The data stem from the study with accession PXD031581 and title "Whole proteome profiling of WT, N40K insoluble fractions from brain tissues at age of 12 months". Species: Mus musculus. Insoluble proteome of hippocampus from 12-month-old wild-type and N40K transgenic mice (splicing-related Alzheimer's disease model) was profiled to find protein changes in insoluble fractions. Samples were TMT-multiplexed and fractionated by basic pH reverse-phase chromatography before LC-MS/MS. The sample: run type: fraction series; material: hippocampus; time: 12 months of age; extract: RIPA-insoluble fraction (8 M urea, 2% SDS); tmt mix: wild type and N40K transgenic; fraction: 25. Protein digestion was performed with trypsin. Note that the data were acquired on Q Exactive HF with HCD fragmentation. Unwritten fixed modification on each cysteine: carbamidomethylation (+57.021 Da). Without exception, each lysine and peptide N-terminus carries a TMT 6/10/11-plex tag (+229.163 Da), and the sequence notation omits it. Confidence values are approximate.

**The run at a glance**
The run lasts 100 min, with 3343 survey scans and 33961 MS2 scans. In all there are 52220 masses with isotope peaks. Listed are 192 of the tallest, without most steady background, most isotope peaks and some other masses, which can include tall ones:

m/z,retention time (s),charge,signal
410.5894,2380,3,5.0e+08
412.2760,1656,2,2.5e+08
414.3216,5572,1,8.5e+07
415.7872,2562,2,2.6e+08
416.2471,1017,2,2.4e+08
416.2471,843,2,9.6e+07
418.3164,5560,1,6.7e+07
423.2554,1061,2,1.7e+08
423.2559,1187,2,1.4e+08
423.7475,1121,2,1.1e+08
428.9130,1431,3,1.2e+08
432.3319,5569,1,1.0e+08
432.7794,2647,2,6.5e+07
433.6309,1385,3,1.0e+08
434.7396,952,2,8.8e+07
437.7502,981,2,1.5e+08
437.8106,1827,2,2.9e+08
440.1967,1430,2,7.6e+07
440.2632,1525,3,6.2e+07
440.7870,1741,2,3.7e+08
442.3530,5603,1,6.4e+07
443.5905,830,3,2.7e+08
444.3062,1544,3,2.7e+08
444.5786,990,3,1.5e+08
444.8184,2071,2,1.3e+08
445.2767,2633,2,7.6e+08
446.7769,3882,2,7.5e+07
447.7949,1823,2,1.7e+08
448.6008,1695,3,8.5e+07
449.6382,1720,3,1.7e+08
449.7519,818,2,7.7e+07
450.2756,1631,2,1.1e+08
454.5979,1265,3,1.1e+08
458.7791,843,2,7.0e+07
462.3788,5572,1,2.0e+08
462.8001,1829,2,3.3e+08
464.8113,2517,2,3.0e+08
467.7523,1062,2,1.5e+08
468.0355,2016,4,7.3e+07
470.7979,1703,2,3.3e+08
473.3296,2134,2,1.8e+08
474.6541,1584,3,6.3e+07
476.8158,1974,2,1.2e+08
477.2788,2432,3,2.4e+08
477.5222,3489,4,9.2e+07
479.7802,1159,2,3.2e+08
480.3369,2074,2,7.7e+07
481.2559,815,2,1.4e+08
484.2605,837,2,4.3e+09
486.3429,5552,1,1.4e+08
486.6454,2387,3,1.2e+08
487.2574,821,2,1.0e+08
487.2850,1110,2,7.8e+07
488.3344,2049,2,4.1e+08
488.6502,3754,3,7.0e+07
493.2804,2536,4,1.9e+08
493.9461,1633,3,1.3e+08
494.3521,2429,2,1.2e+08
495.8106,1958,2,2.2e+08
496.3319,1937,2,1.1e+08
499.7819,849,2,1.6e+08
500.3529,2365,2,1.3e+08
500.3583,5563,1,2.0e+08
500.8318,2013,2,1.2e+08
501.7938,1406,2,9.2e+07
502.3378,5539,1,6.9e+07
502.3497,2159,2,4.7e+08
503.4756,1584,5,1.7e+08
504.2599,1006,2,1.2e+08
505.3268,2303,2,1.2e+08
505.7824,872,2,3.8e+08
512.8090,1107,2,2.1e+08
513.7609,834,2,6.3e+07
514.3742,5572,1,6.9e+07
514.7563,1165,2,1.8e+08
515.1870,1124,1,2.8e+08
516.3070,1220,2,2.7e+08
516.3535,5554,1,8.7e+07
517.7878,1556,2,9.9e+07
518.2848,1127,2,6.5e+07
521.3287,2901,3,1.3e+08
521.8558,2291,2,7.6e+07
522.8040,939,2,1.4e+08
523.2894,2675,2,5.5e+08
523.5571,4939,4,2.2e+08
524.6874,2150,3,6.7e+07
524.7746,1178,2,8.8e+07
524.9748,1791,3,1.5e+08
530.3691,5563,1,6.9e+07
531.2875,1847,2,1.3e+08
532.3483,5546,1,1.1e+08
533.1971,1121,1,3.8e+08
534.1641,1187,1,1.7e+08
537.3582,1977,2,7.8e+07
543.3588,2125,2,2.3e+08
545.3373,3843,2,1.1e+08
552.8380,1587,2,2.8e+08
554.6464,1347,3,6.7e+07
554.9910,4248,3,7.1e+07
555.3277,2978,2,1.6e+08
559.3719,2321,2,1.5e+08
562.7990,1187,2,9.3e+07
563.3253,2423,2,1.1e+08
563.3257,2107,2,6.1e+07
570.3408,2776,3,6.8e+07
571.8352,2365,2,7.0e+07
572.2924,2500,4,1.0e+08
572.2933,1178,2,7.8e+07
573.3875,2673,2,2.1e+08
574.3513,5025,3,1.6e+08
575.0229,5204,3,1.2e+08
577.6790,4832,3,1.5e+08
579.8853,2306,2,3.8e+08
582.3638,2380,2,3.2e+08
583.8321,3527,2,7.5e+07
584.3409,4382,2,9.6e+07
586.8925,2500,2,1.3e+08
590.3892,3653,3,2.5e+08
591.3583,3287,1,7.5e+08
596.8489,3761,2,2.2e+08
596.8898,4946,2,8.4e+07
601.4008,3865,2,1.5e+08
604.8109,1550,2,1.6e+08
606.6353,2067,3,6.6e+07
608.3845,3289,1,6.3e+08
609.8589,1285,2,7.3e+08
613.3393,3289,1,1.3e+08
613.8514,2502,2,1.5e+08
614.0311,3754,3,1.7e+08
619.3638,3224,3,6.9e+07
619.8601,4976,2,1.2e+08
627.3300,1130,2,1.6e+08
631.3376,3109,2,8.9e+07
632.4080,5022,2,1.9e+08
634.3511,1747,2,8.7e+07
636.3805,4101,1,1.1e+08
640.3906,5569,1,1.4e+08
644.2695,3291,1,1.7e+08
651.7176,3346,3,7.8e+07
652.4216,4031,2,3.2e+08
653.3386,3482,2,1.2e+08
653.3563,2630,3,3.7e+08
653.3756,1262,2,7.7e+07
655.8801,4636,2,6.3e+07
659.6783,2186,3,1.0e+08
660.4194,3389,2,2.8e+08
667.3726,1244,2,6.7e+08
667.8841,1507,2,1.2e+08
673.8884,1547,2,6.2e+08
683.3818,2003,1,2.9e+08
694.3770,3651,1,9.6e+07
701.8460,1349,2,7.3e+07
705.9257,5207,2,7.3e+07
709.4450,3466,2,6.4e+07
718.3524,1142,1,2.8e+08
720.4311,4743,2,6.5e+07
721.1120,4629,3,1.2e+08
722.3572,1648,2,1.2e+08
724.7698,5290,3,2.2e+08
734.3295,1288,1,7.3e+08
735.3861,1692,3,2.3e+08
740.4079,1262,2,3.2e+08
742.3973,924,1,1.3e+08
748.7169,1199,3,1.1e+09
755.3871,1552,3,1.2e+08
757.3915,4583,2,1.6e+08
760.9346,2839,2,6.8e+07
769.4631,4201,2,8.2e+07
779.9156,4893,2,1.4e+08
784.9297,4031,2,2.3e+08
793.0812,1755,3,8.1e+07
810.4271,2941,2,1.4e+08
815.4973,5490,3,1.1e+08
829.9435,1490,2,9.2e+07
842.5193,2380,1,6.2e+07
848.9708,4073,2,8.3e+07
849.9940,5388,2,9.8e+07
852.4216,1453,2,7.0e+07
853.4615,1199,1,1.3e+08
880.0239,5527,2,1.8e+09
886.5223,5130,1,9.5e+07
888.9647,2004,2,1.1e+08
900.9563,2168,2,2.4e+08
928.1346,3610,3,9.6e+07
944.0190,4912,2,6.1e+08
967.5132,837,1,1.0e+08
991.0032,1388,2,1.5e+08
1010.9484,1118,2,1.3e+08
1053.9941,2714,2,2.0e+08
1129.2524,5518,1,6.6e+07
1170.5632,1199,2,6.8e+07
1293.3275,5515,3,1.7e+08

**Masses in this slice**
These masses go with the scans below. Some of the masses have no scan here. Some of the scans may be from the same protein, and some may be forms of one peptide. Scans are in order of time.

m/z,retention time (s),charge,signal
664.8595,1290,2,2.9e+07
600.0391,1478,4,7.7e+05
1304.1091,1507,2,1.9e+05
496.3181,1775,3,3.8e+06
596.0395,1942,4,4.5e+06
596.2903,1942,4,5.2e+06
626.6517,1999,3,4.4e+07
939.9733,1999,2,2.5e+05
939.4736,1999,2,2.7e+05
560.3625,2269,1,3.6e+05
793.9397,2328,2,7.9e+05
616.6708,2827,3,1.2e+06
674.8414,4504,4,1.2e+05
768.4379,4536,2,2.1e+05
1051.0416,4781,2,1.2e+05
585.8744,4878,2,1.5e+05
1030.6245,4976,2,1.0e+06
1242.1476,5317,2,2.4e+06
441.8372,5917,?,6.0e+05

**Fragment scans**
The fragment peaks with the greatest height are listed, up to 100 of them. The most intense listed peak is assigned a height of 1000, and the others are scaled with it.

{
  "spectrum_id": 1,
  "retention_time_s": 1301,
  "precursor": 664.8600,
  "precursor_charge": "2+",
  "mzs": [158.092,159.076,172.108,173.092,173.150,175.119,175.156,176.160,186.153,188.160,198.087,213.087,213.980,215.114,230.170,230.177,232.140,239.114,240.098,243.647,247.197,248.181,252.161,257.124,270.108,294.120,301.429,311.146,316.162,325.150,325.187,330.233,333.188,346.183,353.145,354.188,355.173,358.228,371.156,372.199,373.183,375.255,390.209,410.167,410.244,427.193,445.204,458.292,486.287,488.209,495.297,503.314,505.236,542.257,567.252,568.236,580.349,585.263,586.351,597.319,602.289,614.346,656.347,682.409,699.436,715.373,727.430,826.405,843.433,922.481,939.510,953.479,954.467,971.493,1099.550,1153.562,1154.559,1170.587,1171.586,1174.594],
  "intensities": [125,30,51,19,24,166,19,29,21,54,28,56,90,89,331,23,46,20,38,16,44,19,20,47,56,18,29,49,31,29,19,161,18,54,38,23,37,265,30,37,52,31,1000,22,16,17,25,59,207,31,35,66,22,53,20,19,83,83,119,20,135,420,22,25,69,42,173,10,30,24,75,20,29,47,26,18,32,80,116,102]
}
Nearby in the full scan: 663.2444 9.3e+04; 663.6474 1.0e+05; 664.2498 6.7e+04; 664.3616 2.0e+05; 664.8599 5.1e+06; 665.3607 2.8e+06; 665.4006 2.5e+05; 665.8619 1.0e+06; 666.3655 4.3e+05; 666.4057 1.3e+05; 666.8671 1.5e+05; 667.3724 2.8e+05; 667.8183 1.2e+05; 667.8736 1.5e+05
Rank 1: QQQLPDGTGR
Estimated probability: 99%
Close rivals: n/a
Ion assignments:
ion	m/z
y1-NH3	158.092
int(GT)	159.076
y1	175.119
int(PD)	213.087
y2-NH3	215.114
whole tag	230.170
y2	232.140
int(QQ)	257.124
int(PDG)	270.108
y3-NH3	316.162
a1	330.233
y3	333.188
b1	358.228
int(PDGT)	371.156
y4-H2O	372.199
y4-NH3	373.183
y4	390.209
a2	458.292
b2	486.287
y5-NH3	488.209
y5	505.236
y6-NH3	585.263
a3	586.351
b3-NH3	597.319
y6	602.289
b3	614.346
parent-NH3²⁺	656.347
a4	699.436
y7	715.373
b4	727.430
y8-NH3	826.405
y8	843.433
b6-NH3	922.481
b6	939.510
y9-H2O	953.479
y9-NH3	954.467
y9	971.493

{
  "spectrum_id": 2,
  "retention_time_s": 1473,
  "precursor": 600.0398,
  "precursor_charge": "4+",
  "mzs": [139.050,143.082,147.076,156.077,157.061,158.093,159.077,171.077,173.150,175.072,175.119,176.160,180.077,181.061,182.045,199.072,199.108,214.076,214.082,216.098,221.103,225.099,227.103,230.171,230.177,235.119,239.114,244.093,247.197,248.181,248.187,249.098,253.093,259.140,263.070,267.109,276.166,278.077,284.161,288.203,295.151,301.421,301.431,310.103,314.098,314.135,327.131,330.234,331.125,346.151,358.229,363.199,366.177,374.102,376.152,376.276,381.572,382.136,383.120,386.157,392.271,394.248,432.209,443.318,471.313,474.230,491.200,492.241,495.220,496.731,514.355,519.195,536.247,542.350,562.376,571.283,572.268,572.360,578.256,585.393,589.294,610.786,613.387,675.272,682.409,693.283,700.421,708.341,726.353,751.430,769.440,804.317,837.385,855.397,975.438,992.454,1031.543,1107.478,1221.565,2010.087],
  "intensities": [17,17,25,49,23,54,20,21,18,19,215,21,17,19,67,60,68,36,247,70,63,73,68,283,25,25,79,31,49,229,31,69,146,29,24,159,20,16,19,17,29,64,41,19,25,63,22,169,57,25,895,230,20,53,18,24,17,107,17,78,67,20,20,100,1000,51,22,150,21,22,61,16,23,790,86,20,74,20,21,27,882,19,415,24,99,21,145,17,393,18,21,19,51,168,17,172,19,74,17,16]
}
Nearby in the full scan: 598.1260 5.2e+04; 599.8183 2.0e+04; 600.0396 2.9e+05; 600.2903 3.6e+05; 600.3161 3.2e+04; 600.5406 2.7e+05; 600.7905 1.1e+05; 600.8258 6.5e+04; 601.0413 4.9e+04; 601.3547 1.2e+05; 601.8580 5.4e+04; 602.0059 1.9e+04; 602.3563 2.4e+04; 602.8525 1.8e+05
Rank 1: QLAASSQDM(ox)IDHEHPESTR
Estimated probability: 99%
Close rivals: n/a
Ion assignments:
ion	m/z
int(AA)	143.082
int(SS-CO)	147.076
int(SS-H2O)	157.061
y1-NH3	158.093
int(AS)	159.077
int(SS)	175.072
y1	175.119
int(PE-CO)	199.108
int(SQ)	216.098
int(DH-CO)	225.099
int(PE)	227.103
whole tag	230.171
int(HP)	235.119
int(HE-CO)	239.114
int(QD)	244.093
int(HE-H2O)	249.098
int(DH)	253.093
y2-NH3	259.140
int(DM(ox))	263.070
int(HE)	267.109
y2	276.166
y5²⁺	295.151
int(PES)	314.135
a1	330.234
int(SQD)	331.125
b1	358.229
y3	363.199
int(IDH)	366.177
int(DM(ox)I)	376.152
int(DHE)	382.136
a2	443.318
b2	471.313
y4-H2O	474.230
y4	492.241
int(IDHE)	495.220
y8²⁺	496.731
a3	514.355
int(DHEH)	519.195
b3	542.350
y5-H2O	571.283
y5-NH3	572.268
a4	585.393
y5	589.294
y10²⁺	610.786
b4	613.387
b5-H2O	682.409
b5	700.421
y6-H2O	708.341
y6	726.353
b6-H2O	769.440
y7-H2O	837.385
y7	855.397
y8	992.454
y9	1107.478

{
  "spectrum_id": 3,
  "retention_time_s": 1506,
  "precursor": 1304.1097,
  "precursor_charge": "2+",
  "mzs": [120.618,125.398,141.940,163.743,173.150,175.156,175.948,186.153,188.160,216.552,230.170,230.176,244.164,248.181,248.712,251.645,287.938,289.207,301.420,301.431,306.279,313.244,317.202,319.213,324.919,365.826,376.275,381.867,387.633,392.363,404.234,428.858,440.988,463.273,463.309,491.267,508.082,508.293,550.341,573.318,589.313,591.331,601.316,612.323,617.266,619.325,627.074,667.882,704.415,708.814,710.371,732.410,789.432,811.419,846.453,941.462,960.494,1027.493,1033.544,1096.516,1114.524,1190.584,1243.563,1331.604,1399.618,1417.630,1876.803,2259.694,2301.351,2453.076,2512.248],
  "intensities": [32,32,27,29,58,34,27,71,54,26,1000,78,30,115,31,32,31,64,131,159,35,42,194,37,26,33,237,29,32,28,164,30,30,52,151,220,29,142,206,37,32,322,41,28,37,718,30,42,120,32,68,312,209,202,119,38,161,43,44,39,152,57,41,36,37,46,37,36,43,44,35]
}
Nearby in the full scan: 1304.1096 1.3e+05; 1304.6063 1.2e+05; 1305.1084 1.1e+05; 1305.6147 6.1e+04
Rank 1: SSSQLGGNTESSESSETCSSK
Estimated probability: 99%
Close rivals: n/a
Ion assignments:
ion	m/z
whole tag	230.170
a1	289.207
b1	317.202
y1	376.275
b2	404.234
a3	463.273
y2	463.309
b3	491.267
y3	550.341
a4	591.331
b4-H2O	601.316
b4	619.325
a5	704.415
y4	710.371
b5	732.410
b6	789.432
y5	811.419
b7	846.453
b8	960.494
y7	1027.493
y8-H2O	1096.516
y8	1114.524
b10	1190.584
y9	1243.563
y11-H2O	1399.618
y11	1417.630

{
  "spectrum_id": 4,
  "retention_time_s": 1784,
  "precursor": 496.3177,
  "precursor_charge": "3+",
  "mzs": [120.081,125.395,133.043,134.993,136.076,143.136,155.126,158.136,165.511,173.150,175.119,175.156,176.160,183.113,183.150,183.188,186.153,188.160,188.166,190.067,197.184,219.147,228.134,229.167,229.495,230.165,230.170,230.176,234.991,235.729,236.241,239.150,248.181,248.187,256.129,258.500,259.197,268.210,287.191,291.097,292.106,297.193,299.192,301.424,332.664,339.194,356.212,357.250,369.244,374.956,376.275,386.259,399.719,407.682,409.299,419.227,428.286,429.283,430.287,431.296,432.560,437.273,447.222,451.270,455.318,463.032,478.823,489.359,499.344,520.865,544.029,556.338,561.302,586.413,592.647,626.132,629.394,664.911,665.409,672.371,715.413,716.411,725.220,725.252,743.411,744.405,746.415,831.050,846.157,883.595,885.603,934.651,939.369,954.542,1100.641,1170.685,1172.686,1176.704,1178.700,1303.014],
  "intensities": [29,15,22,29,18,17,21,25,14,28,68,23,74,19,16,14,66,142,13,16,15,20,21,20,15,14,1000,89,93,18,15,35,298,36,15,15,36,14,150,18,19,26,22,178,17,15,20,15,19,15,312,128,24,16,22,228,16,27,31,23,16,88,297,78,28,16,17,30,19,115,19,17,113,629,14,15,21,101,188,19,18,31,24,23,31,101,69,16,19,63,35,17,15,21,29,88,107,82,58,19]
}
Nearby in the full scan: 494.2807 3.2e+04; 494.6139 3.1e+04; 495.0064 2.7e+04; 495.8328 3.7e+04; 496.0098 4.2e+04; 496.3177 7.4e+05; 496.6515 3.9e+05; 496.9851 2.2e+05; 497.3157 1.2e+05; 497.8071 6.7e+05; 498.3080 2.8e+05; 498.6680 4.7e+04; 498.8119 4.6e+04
Rank 1: GCPKPIK
Estimated probability: 95%
Close rivals: n/a
Ion assignments:
ion	m/z
C(cam) immonium	133.043
whole tag	230.170
a1	259.197
b1	287.191
y1	376.275
a2	419.227
b2	447.222
b4²⁺	451.270
y2	489.359
y5²⁺	520.865
b6²⁺	556.338
y3	586.413

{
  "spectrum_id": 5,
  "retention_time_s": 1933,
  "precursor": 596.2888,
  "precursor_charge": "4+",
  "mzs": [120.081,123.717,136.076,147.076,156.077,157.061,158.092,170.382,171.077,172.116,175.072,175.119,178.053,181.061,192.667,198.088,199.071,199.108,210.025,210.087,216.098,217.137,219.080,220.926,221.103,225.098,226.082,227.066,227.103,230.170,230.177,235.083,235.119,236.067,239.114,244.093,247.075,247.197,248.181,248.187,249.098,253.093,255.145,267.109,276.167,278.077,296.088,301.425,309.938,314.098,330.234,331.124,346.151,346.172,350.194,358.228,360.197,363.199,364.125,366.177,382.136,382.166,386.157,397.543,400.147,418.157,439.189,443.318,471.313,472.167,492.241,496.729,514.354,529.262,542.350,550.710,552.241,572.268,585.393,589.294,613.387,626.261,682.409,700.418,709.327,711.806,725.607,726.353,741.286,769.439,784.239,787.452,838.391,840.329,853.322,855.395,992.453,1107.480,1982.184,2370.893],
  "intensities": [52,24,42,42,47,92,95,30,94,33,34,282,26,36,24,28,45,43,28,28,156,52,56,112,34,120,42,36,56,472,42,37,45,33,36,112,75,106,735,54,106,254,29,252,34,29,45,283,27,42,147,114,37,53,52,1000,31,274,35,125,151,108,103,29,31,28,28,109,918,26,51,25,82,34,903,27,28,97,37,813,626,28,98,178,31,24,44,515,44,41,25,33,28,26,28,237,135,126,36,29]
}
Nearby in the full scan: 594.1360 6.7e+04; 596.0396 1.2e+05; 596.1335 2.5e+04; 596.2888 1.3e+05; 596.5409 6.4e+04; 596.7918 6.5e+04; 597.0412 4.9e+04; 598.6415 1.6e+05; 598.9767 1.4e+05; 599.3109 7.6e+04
Rank 1: QLAASSQDMIDHEHPESTR via the M+1 peak
Estimated probability: 95%
Close rivals: QLAASSQ(deam)DMIDHEHPESTR (5%)
Ion assignments under the best match:
ion	m/z
int(SS-CO)	147.076
int(SS-H2O)	157.061
y1-NH3	158.092
int(SS)	175.072
y1	175.119
int(SQ-H2O)	198.088
int(PE-CO)	199.108
int(SQ)	216.098
int(DM-CO)	219.080
int(DH-CO)	225.098
int(PE)	227.103
whole tag	230.170
int(HP)	235.119
int(HE-CO)	239.114
int(QD)	244.093
int(DM)	247.075
int(HE-H2O)	249.098
int(DH)	253.093
int(HE)	267.109
y2	276.167
a1	330.234
int(SQD)	331.124
y3-NH3	346.172
b1	358.228
y3	363.199
int(DHE-H2O)	364.125
int(IDH)	366.177
int(DHE)	382.136
int(SSQD)	418.157
a2	443.318
b2	471.313
y4	492.241
y8²⁺	496.729
a3	514.354
b3	542.350
y5-NH3	572.268
a4	585.393
y5	589.294
b4	613.387
b5-H2O	682.409
b5	700.418
y6-NH3	709.327
y6	726.353
b6-H2O	769.439
b6	787.452
y7	855.395
y8	992.453
y9	1107.480

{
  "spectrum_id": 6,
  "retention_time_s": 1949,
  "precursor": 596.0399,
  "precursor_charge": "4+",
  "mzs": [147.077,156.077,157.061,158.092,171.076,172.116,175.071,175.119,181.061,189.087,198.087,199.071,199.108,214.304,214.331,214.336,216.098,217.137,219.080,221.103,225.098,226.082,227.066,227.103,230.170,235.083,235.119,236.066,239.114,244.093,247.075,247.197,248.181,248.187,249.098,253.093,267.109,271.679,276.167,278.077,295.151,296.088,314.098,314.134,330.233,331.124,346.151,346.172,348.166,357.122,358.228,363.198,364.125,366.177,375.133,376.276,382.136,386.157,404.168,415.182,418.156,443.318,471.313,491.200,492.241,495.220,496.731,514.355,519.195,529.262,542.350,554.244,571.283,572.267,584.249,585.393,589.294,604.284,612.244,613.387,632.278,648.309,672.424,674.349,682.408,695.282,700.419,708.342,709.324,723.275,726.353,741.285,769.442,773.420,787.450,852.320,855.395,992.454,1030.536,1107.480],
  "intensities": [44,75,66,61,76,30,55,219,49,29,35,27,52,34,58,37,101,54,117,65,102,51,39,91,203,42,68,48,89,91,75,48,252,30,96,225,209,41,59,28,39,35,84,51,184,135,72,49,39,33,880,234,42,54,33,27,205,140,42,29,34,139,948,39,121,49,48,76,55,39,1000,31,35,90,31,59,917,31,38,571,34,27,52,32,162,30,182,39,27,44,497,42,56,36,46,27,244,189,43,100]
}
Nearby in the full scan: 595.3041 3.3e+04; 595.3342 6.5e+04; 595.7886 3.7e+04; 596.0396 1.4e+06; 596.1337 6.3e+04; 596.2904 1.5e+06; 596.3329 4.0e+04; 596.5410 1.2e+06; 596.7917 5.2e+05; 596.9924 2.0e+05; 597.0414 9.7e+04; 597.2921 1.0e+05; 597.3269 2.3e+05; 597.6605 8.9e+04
Relative to scan 2, the neutral mass is about 16.00 Da lighter. The peaks in common include that scan's y4, y5, y5²⁺, y6, y7, y8, y8²⁺ and y9.
Rank 1: QLAASSQDMIDHEHPESTR
Estimated probability: 99%
Close rivals: n/a
Ion assignments:
ion	m/z
int(SS-CO)	147.077
int(SS-H2O)	157.061
y1-NH3	158.092
int(ST-H2O)	171.076
int(SS)	175.071
y1	175.119
int(ST)	189.087
int(SQ-H2O)	198.087
int(PE-CO)	199.108
int(SQ)	216.098
int(DM-CO)	219.080
int(DH-CO)	225.098
int(PE)	227.103
whole tag	230.170
int(HP)	235.119
int(HE-CO)	239.114
int(QD)	244.093
int(DM)	247.075
int(HE-H2O)	249.098
int(DH)	253.093
int(HE)	267.109
y2	276.167
y5²⁺	295.151
int(PES)	314.134
a1	330.233
int(SQD)	331.124
y3-NH3	346.172
b1	358.228
y3	363.198
int(DHE-H2O)	364.125
int(IDH)	366.177
int(QDM)	375.133
int(DHE)	382.136
int(HEH-H2O)	386.157
int(HEH)	404.168
int(PEST)	415.182
int(SSQD)	418.156
a2	443.318
b2	471.313
y4	492.241
int(IDHE)	495.220
y8²⁺	496.731
a3	514.355
int(DHEH)	519.195
b3	542.350
y9²⁺	554.244
y5-H2O	571.283
y5-NH3	572.267
a4	585.393
y5	589.294
b4	613.387
a5	672.424
b5-H2O	682.408
b5	700.419
y6-H2O	708.342
y6-NH3	709.324
y6	726.353
b6-H2O	769.442
b6	787.450
y7	855.395
y8	992.454
b8	1030.536
y9	1107.480

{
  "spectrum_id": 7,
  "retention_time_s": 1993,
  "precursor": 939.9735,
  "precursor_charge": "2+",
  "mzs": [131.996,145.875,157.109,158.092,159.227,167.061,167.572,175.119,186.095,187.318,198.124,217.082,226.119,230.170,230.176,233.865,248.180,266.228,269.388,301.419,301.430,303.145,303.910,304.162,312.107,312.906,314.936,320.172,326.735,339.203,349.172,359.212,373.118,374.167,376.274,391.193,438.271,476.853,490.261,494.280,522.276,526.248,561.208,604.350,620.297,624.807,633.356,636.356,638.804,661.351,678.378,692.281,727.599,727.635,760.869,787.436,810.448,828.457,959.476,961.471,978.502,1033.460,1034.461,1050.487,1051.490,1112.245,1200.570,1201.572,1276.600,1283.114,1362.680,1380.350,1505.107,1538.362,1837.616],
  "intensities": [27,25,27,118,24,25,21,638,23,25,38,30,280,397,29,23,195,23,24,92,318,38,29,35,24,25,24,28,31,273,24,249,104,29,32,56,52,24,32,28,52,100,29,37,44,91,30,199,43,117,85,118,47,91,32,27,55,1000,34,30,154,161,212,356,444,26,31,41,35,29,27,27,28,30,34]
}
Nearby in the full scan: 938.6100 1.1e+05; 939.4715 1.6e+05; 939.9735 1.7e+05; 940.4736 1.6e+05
Rank 1: EYRPCDPQLVSER via the M+1 peak
Estimated probability: 99%
Close rivals: n/a
Ion assignments:
ion	m/z
y1-H2O	157.109
y1-NH3	158.092
y1	175.119
int(PQ-CO)	198.124
int(SE)	217.082
int(PQ)	226.119
whole tag	230.170
y2	304.162
int(YR)	320.172
int(PQL)	339.203
b1	359.212
int(PCD)	373.118
y3-NH3	374.167
y3	391.193
int(PQLV)	438.271
y4	490.261
a2	494.280
b2	522.276
b3-NH3	661.351
b3	678.378
y7-H2O	810.448
y7	828.457
b6-NH3	1033.460
b6-NH3+i	1034.461
b6	1050.487
b6+i	1051.490
y10	1200.570
y10+i	1201.572

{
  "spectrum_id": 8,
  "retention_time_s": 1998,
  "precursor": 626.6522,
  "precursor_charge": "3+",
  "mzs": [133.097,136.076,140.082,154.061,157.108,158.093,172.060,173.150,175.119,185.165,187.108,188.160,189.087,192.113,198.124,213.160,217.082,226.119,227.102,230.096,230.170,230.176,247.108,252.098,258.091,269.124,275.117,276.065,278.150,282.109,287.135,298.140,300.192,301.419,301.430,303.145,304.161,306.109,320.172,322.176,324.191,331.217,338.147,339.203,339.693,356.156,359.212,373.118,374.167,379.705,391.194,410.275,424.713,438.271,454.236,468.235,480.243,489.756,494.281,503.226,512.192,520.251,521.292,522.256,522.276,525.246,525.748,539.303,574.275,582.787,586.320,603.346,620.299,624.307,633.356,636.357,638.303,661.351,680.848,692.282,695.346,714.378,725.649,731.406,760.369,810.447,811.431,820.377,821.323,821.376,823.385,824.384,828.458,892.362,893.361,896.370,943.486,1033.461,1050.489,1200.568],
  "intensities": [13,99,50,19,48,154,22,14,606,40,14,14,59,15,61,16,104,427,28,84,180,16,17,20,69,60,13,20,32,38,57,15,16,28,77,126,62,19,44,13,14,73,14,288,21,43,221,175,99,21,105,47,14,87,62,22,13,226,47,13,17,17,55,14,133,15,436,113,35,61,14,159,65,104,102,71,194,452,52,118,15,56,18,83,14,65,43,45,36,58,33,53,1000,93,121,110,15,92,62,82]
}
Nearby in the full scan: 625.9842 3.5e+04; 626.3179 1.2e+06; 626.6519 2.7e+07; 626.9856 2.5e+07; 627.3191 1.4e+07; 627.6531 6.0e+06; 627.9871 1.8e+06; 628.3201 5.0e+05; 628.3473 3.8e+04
Rank 1: EYRPCDPQLVSER
Estimated probability: 99%
Close rivals: n/a
Ion assignments:
ion	m/z
Y immonium	136.076
y1-H2O	157.108
y1-NH3	158.093
y1	175.119
int(LV-CO)	185.165
int(VS)	187.108
int(SE-CO)	189.087
int(PQ-CO)	198.124
int(LV)	213.160
int(SE)	217.082
int(PQ)	226.119
int(PC-CO)	230.096
whole tag	230.170
int(PC)	258.091
int(CD)	276.065
y2-NH3	287.135
int(LVS)	300.192
y2	304.161
int(YR)	320.172
a1	331.217
int(PQL)	339.203
b3²⁺	339.693
b1	359.212
int(PCD)	373.118
y3-NH3	374.167
b4-NH3²⁺	379.705
y3	391.194
int(PQLV)	438.271
b5²⁺	468.235
a2	494.281
b2	522.276
b6²⁺	525.748
b7²⁺	574.275
y5-NH3	586.320
y5	603.346
b8²⁺	638.303
b3-NH3	661.351
y6-NH3	714.378
y6	731.406
y12²⁺	760.369
y7-H2O	810.447
y7-NH3	811.431
y7	828.458
y8	943.486
b6-NH3	1033.461
b6	1050.489
y10	1200.568

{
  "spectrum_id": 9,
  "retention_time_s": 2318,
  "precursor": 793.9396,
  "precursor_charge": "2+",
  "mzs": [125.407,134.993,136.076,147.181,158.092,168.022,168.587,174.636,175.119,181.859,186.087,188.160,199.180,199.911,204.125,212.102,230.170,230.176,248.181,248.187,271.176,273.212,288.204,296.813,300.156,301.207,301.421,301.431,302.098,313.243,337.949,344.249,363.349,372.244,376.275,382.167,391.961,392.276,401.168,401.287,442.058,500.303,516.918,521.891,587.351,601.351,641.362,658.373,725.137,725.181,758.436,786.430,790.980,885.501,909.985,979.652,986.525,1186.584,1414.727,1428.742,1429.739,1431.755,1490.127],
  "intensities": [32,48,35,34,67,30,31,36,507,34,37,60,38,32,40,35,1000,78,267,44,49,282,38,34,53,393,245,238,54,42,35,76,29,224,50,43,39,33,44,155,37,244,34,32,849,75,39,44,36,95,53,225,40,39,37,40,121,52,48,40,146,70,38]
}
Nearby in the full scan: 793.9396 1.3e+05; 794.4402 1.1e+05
Rank 1: AAQTGQVDGELIR
Estimated probability: 99%
Close rivals: n/a
Ion assignments:
ion	m/z
y1-NH3	158.092
y1	175.119
int(GQ)	186.087
whole tag	230.170
y2-NH3	271.176
a1	273.212
y2	288.204
int(GEL)	300.156
b1	301.207
int(DGE)	302.098
a2	344.249
b2	372.244
int(VDGE)	401.168
y3	401.287
b3	500.303
y5	587.351
b4	601.351
b5	658.373
a6	758.436
b6	786.430
b7	885.501
y9	986.525
b10	1186.584

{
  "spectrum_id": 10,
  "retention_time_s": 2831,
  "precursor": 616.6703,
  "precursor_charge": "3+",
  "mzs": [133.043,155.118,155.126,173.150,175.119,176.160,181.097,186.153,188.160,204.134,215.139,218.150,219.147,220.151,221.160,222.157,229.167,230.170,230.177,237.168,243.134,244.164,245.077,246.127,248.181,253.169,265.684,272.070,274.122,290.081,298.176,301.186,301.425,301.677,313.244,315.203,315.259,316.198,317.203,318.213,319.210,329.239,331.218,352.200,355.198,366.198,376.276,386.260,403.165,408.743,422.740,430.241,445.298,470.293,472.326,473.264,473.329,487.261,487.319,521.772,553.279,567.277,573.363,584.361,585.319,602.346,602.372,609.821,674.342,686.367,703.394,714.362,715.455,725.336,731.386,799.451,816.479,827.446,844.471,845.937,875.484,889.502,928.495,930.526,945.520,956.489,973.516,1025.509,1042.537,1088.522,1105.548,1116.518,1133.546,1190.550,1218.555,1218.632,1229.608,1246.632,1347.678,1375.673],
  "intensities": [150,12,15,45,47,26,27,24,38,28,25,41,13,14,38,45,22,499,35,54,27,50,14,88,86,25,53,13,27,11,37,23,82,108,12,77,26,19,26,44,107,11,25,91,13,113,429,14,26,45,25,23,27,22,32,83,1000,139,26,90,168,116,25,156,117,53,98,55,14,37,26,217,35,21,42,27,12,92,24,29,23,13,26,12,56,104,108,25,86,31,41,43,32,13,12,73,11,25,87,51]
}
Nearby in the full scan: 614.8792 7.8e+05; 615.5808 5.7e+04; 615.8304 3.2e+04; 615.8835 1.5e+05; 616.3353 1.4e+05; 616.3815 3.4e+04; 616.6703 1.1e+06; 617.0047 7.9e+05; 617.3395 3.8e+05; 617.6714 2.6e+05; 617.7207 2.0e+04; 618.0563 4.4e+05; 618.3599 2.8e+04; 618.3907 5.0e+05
Rank 1: TRDELECLEPK
Estimated probability: 99%
Close rivals: n/a
Ion assignments:
ion	m/z
C(cam) immonium	133.043
int(EL-CO)	215.139
whole tag	230.170
y2²⁺	237.168
int(EL)	243.134
b2²⁺	244.164
int(DE)	245.077
int(CL-CO)	246.127
int(EC-H2O)	272.070
int(CL)	274.122
int(EC)	290.081
b3²⁺	301.677
b1	331.218
b4²⁺	366.198
y1	376.276
int(LEC)	403.165
b5²⁺	422.740
b2-NH3	470.293
y2	473.329
b6²⁺	487.261
b2	487.319
b7²⁺	567.277
y3-H2O	584.361
b3-NH3	585.319
b3	602.346
y3	602.372
a4	703.394
b4-NH3	714.362
y4	715.455
b4	731.386
a5	816.479
b5-NH3	827.446
b5	844.471
y5	875.484
a6	945.520
b6-NH3	956.489
b6	973.516
a7	1105.548
b7-NH3	1116.518
b7	1133.546
a8	1218.632
b8-NH3	1229.608
b8	1246.632
a9	1347.678
b9	1375.673

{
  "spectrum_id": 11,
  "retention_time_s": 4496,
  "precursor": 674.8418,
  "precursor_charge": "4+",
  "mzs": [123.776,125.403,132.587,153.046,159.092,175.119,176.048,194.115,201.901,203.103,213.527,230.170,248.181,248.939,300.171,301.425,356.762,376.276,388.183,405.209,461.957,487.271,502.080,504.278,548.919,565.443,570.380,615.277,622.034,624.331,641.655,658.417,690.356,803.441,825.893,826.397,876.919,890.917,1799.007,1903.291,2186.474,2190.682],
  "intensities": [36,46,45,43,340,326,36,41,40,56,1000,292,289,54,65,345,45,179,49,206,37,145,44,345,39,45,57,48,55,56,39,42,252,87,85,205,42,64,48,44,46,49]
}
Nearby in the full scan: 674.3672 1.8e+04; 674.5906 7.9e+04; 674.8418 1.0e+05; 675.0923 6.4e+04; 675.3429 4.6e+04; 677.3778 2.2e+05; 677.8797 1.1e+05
Rank 1: EQHQFHRDVEDEILWVTER via the M+1 peak
Estimated probability: 90%
Close rivals: n/a
Ion assignments:
ion	m/z
W immonium	159.092
y1	175.119
whole tag	230.170
y3-NH3	388.183
y3	405.209
b2	487.271
y4	504.278
b3	624.331
y5	690.356
y6	803.441
b11²⁺	825.893
b11²⁺+i	826.397

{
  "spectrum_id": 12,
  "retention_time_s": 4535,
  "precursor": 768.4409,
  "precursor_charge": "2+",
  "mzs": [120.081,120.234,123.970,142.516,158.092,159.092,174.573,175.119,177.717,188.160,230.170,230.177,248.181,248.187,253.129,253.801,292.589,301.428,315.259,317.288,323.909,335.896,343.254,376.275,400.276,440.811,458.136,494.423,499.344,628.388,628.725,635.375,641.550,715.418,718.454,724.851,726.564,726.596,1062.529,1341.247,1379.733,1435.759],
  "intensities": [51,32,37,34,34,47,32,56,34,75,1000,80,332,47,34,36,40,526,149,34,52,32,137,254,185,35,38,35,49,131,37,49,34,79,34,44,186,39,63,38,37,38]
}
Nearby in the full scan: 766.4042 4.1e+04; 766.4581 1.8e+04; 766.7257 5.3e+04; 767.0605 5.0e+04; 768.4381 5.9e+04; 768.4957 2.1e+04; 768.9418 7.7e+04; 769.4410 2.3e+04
Rank 1: LGVESWCVK
Estimated probability: 99%
Close rivals: n/a
Ion assignments:
ion	m/z
W immonium	159.092
whole tag	230.170
a1	315.259
b1	343.254
y1	376.275
b2	400.276
b3	499.344
b4	628.388
y3	635.375
b5	715.418

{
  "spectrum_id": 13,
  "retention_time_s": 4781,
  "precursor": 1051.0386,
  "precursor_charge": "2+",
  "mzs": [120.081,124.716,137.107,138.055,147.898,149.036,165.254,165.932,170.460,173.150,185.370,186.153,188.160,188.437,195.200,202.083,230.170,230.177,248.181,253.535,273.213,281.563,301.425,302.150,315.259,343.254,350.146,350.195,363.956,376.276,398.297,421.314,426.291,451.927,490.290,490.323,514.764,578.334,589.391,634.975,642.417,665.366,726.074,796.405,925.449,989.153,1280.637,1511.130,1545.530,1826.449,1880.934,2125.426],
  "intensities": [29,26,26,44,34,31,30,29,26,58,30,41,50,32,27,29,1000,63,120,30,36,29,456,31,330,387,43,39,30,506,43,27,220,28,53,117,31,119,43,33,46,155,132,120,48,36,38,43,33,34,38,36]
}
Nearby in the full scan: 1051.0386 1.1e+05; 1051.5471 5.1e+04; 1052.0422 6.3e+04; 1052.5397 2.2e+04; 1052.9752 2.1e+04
Rank 1: LM(ox)PFSNQLEMSSDK
Estimated probability: 99%
Close rivals: n/a
Ion assignments:
ion	m/z
F immonium	120.081
whole tag	230.170
a1	315.259
b1	343.254
y1	376.276
b2-CH4SO	426.291
b2	490.290
y3	578.334
y4	665.366
y5	796.405
y6	925.449
y9	1280.637

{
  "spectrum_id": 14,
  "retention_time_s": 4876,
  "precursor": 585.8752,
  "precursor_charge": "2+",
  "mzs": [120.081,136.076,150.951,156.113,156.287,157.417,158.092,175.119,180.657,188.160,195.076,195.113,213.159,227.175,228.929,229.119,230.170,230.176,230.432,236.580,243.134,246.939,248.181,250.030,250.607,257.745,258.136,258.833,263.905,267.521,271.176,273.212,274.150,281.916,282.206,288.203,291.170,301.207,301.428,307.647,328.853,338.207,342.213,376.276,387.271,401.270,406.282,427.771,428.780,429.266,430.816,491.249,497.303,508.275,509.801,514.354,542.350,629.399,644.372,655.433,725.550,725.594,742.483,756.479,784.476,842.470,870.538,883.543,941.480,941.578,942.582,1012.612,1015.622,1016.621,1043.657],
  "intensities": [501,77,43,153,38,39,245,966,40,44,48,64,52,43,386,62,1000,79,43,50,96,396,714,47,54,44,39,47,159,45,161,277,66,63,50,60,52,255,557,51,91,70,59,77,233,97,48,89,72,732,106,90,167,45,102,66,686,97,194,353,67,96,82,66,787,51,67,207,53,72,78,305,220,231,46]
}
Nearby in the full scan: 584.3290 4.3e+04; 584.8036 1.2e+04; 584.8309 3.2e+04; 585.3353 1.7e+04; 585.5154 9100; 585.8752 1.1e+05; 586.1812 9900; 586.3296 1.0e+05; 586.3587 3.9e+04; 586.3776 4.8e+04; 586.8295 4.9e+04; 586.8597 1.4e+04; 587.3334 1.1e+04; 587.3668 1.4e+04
Rank 1: AQILEVLR
Estimated probability: 99%
Close rivals: n/a
Ion assignments:
ion	m/z
y1-NH3	158.092
y1	175.119
int(VL)	213.159
int(IL)	227.175
int(EV)	229.119
whole tag	230.170
int(LE)	243.134
y2-NH3	271.176
a1	273.212
y2	288.203
b1	301.207
y3	387.271
a2	401.270
b2	429.266
a3	514.354
b3	542.350
y5	629.399
b4	655.433
y6	742.483
a5	756.479
b5	784.476
y7	870.538
b6	883.543

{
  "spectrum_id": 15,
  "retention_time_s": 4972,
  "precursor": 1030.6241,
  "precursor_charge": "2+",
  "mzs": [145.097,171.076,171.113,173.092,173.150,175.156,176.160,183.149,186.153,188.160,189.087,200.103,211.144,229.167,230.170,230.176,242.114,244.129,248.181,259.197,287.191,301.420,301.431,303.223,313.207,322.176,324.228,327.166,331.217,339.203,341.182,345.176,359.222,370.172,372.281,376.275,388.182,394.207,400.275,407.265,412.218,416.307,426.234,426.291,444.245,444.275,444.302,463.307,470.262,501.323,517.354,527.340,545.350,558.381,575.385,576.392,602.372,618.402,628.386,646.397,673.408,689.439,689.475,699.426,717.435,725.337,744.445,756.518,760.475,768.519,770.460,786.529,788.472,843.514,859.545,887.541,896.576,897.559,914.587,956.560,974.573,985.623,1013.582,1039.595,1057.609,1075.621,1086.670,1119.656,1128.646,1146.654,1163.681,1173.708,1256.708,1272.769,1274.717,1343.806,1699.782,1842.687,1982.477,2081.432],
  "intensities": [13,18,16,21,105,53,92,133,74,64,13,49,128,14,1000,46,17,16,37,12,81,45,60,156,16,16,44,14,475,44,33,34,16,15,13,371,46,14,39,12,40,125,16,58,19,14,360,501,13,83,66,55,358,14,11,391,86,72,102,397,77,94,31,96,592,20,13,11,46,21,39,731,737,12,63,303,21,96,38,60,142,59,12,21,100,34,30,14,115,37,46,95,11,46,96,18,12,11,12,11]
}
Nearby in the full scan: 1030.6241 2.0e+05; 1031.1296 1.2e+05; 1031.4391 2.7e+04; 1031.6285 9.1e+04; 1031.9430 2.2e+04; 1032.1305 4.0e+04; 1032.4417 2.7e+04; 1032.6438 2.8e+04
Rank 1: TLTTAAVSTAQPILSK
Estimated probability: 99%
Close rivals: n/a
Ion assignments:
ion	m/z
int(TA-CO)	145.097
int(ST-H2O)	171.076
int(AV)	171.113
int(TA)	173.092
int(PI-CO)	183.149
int(ST)	189.087
int(AQ)	200.103
int(PI)	211.144
whole tag	230.170
int(TAA)	244.129
a1	303.223
int(PIL)	324.228
b1	331.217
int(QPI)	339.203
int(TTAA)	345.176
y1	376.275
int(STAQ)	388.182
a2	416.307
b2-H2O	426.291
b2	444.302
y2	463.307
a3	517.354
b3-H2O	527.340
b3	545.350
y3-H2O	558.381
y3	576.392
a4	618.402
b4-H2O	628.386
b4	646.397
a5	689.439
y4	689.475
b5-H2O	699.426
b5	717.435
a6	760.475
y5-H2O	768.519
b6-H2O	770.460
y5	786.529
b6	788.472
a7	859.545
b7	887.541
y6-H2O	896.576
y6-NH3	897.559
y6	914.587
b8-H2O	956.560
b8	974.573
y7	985.623
b9-H2O	1057.609
b9	1075.621
y8	1086.670
b10-H2O	1128.646
b10	1146.654
y9	1173.708
b11-H2O	1256.708
y10	1272.769
b11	1274.717
y11	1343.806

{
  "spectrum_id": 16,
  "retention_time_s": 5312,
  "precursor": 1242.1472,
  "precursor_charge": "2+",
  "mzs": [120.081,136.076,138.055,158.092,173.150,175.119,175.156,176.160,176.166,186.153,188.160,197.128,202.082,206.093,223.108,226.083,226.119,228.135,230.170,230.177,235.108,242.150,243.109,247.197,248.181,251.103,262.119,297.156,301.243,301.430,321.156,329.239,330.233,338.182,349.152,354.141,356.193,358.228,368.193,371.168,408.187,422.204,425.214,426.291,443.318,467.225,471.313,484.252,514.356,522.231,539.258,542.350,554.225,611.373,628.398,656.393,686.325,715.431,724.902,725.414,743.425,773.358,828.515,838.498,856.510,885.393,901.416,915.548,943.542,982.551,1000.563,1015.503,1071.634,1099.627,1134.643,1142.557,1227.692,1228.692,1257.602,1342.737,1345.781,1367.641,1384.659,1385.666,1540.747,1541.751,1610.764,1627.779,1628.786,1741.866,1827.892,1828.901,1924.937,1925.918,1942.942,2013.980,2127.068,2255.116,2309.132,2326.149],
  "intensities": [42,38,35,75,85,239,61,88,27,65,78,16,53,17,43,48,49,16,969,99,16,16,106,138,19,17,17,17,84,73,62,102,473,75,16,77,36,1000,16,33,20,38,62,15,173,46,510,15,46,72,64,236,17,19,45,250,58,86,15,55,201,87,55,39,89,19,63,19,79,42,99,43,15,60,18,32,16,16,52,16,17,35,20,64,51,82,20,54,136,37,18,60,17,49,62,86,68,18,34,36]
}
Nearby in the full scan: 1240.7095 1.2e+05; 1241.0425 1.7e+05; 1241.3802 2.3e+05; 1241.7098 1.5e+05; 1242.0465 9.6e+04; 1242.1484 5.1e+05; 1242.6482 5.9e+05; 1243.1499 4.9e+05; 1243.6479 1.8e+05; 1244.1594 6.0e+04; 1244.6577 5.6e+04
Rank 1: QLANSLSGVQNQLQSFNSYR
Estimated probability: 99%
Close rivals: n/a
Ion assignments:
ion	m/z
F immonium	120.081
Y immonium	136.076
y1-NH3	158.092
y1	175.119
int(NS)	202.082
int(SY-CO)	223.108
int(VQ)	228.135
whole tag	230.170
int(SF)	235.108
int(QL)	242.150
int(QN)	243.109
int(SY)	251.103
int(FN)	262.119
y2-NH3	321.156
a1	330.233
y2	338.182
int(SFN)	349.152
int(NQL)	356.193
b1	358.228
int(QNQ)	371.168
y3-NH3	408.187
y3	425.214
a2	443.318
b2	471.313
int(QNQL)	484.252
a3	514.356
y4-NH3	522.231
y4	539.258
b3	542.350
a4	628.398
b4	656.393
y5	686.325
a5	715.431
b5-H2O	725.414
b5	743.425
y6	773.358
a6	828.515
b6-H2O	838.498
b6	856.510
y7	901.416
a7	915.548
b7	943.542
b8-H2O	982.551
b8	1000.563
a9	1071.634
b9	1099.627
y9	1142.557
b10	1227.692
b10+i	1228.692
y11-NH3	1367.641
y11	1384.659
y13	1540.747
y13+i	1541.751
y14-NH3	1610.764
y14	1627.779
y16	1827.892

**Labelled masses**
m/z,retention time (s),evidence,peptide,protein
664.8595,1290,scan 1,QQQLPDGTGR,Sptbn2
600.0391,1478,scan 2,QLAASSQDM(ox)IDHEHPESTR,Sptbn2
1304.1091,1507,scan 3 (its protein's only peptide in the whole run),SSSQLGGNTESSESSETCSSK,Cnot10 (rests on one peptide)
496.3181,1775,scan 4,GCPKPIK,Ddx46
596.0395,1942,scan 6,QLAASSQDMIDHEHPESTR,Sptbn2
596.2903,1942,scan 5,QLAASSQDMIDHEHPESTR via the M+1 peak,Sptbn2
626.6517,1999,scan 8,EYRPCDPQLVSER,Sptbn2
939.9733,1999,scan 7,EYRPCDPQLVSER via the M+1 peak,Sptbn2
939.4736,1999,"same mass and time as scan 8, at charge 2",EYRPCDPQLVSER,Sptbn2
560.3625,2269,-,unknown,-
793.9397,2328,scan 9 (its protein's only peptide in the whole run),AAQTGQVDGELIR,Mtcl2 (rests on one peptide)
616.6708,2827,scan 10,TRDELECLEPK,Lzts1
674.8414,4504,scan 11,EQHQFHRDVEDEILWVTER via the M+1 peak,Sptbn2
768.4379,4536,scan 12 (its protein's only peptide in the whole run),LGVESWCVK,Ptar1 (rests on one peptide)
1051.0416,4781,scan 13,LM(ox)PFSNQLEMSSDK,Lzts1
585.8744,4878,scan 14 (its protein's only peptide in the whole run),AQILEVLR,Nckap5l (rests on one peptide)
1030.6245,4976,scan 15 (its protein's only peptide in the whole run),TLTTAAVSTAQPILSK,Plin3 (rests on one peptide)
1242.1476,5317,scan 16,QLANSLSGVQNQLQSFNSYR,Sptbn2
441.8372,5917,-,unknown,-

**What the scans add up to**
- Scans 1, 2, 5, 6, 7, 8, 11 and 16: 5 peptides of Spectrin beta chain (Sptbn2, Q68FG2). These scans cover residues 332-351, 603-615, 1489-1507, 1646-1664 and 1821-1830 of its 2388 residues.
- Scans 10 and 13: 2 peptides of Leucine zipper putative tumor suppressor 1 (Lzts1, P60853). These scans cover residues 106-119 and 302-312 of its 599 residues.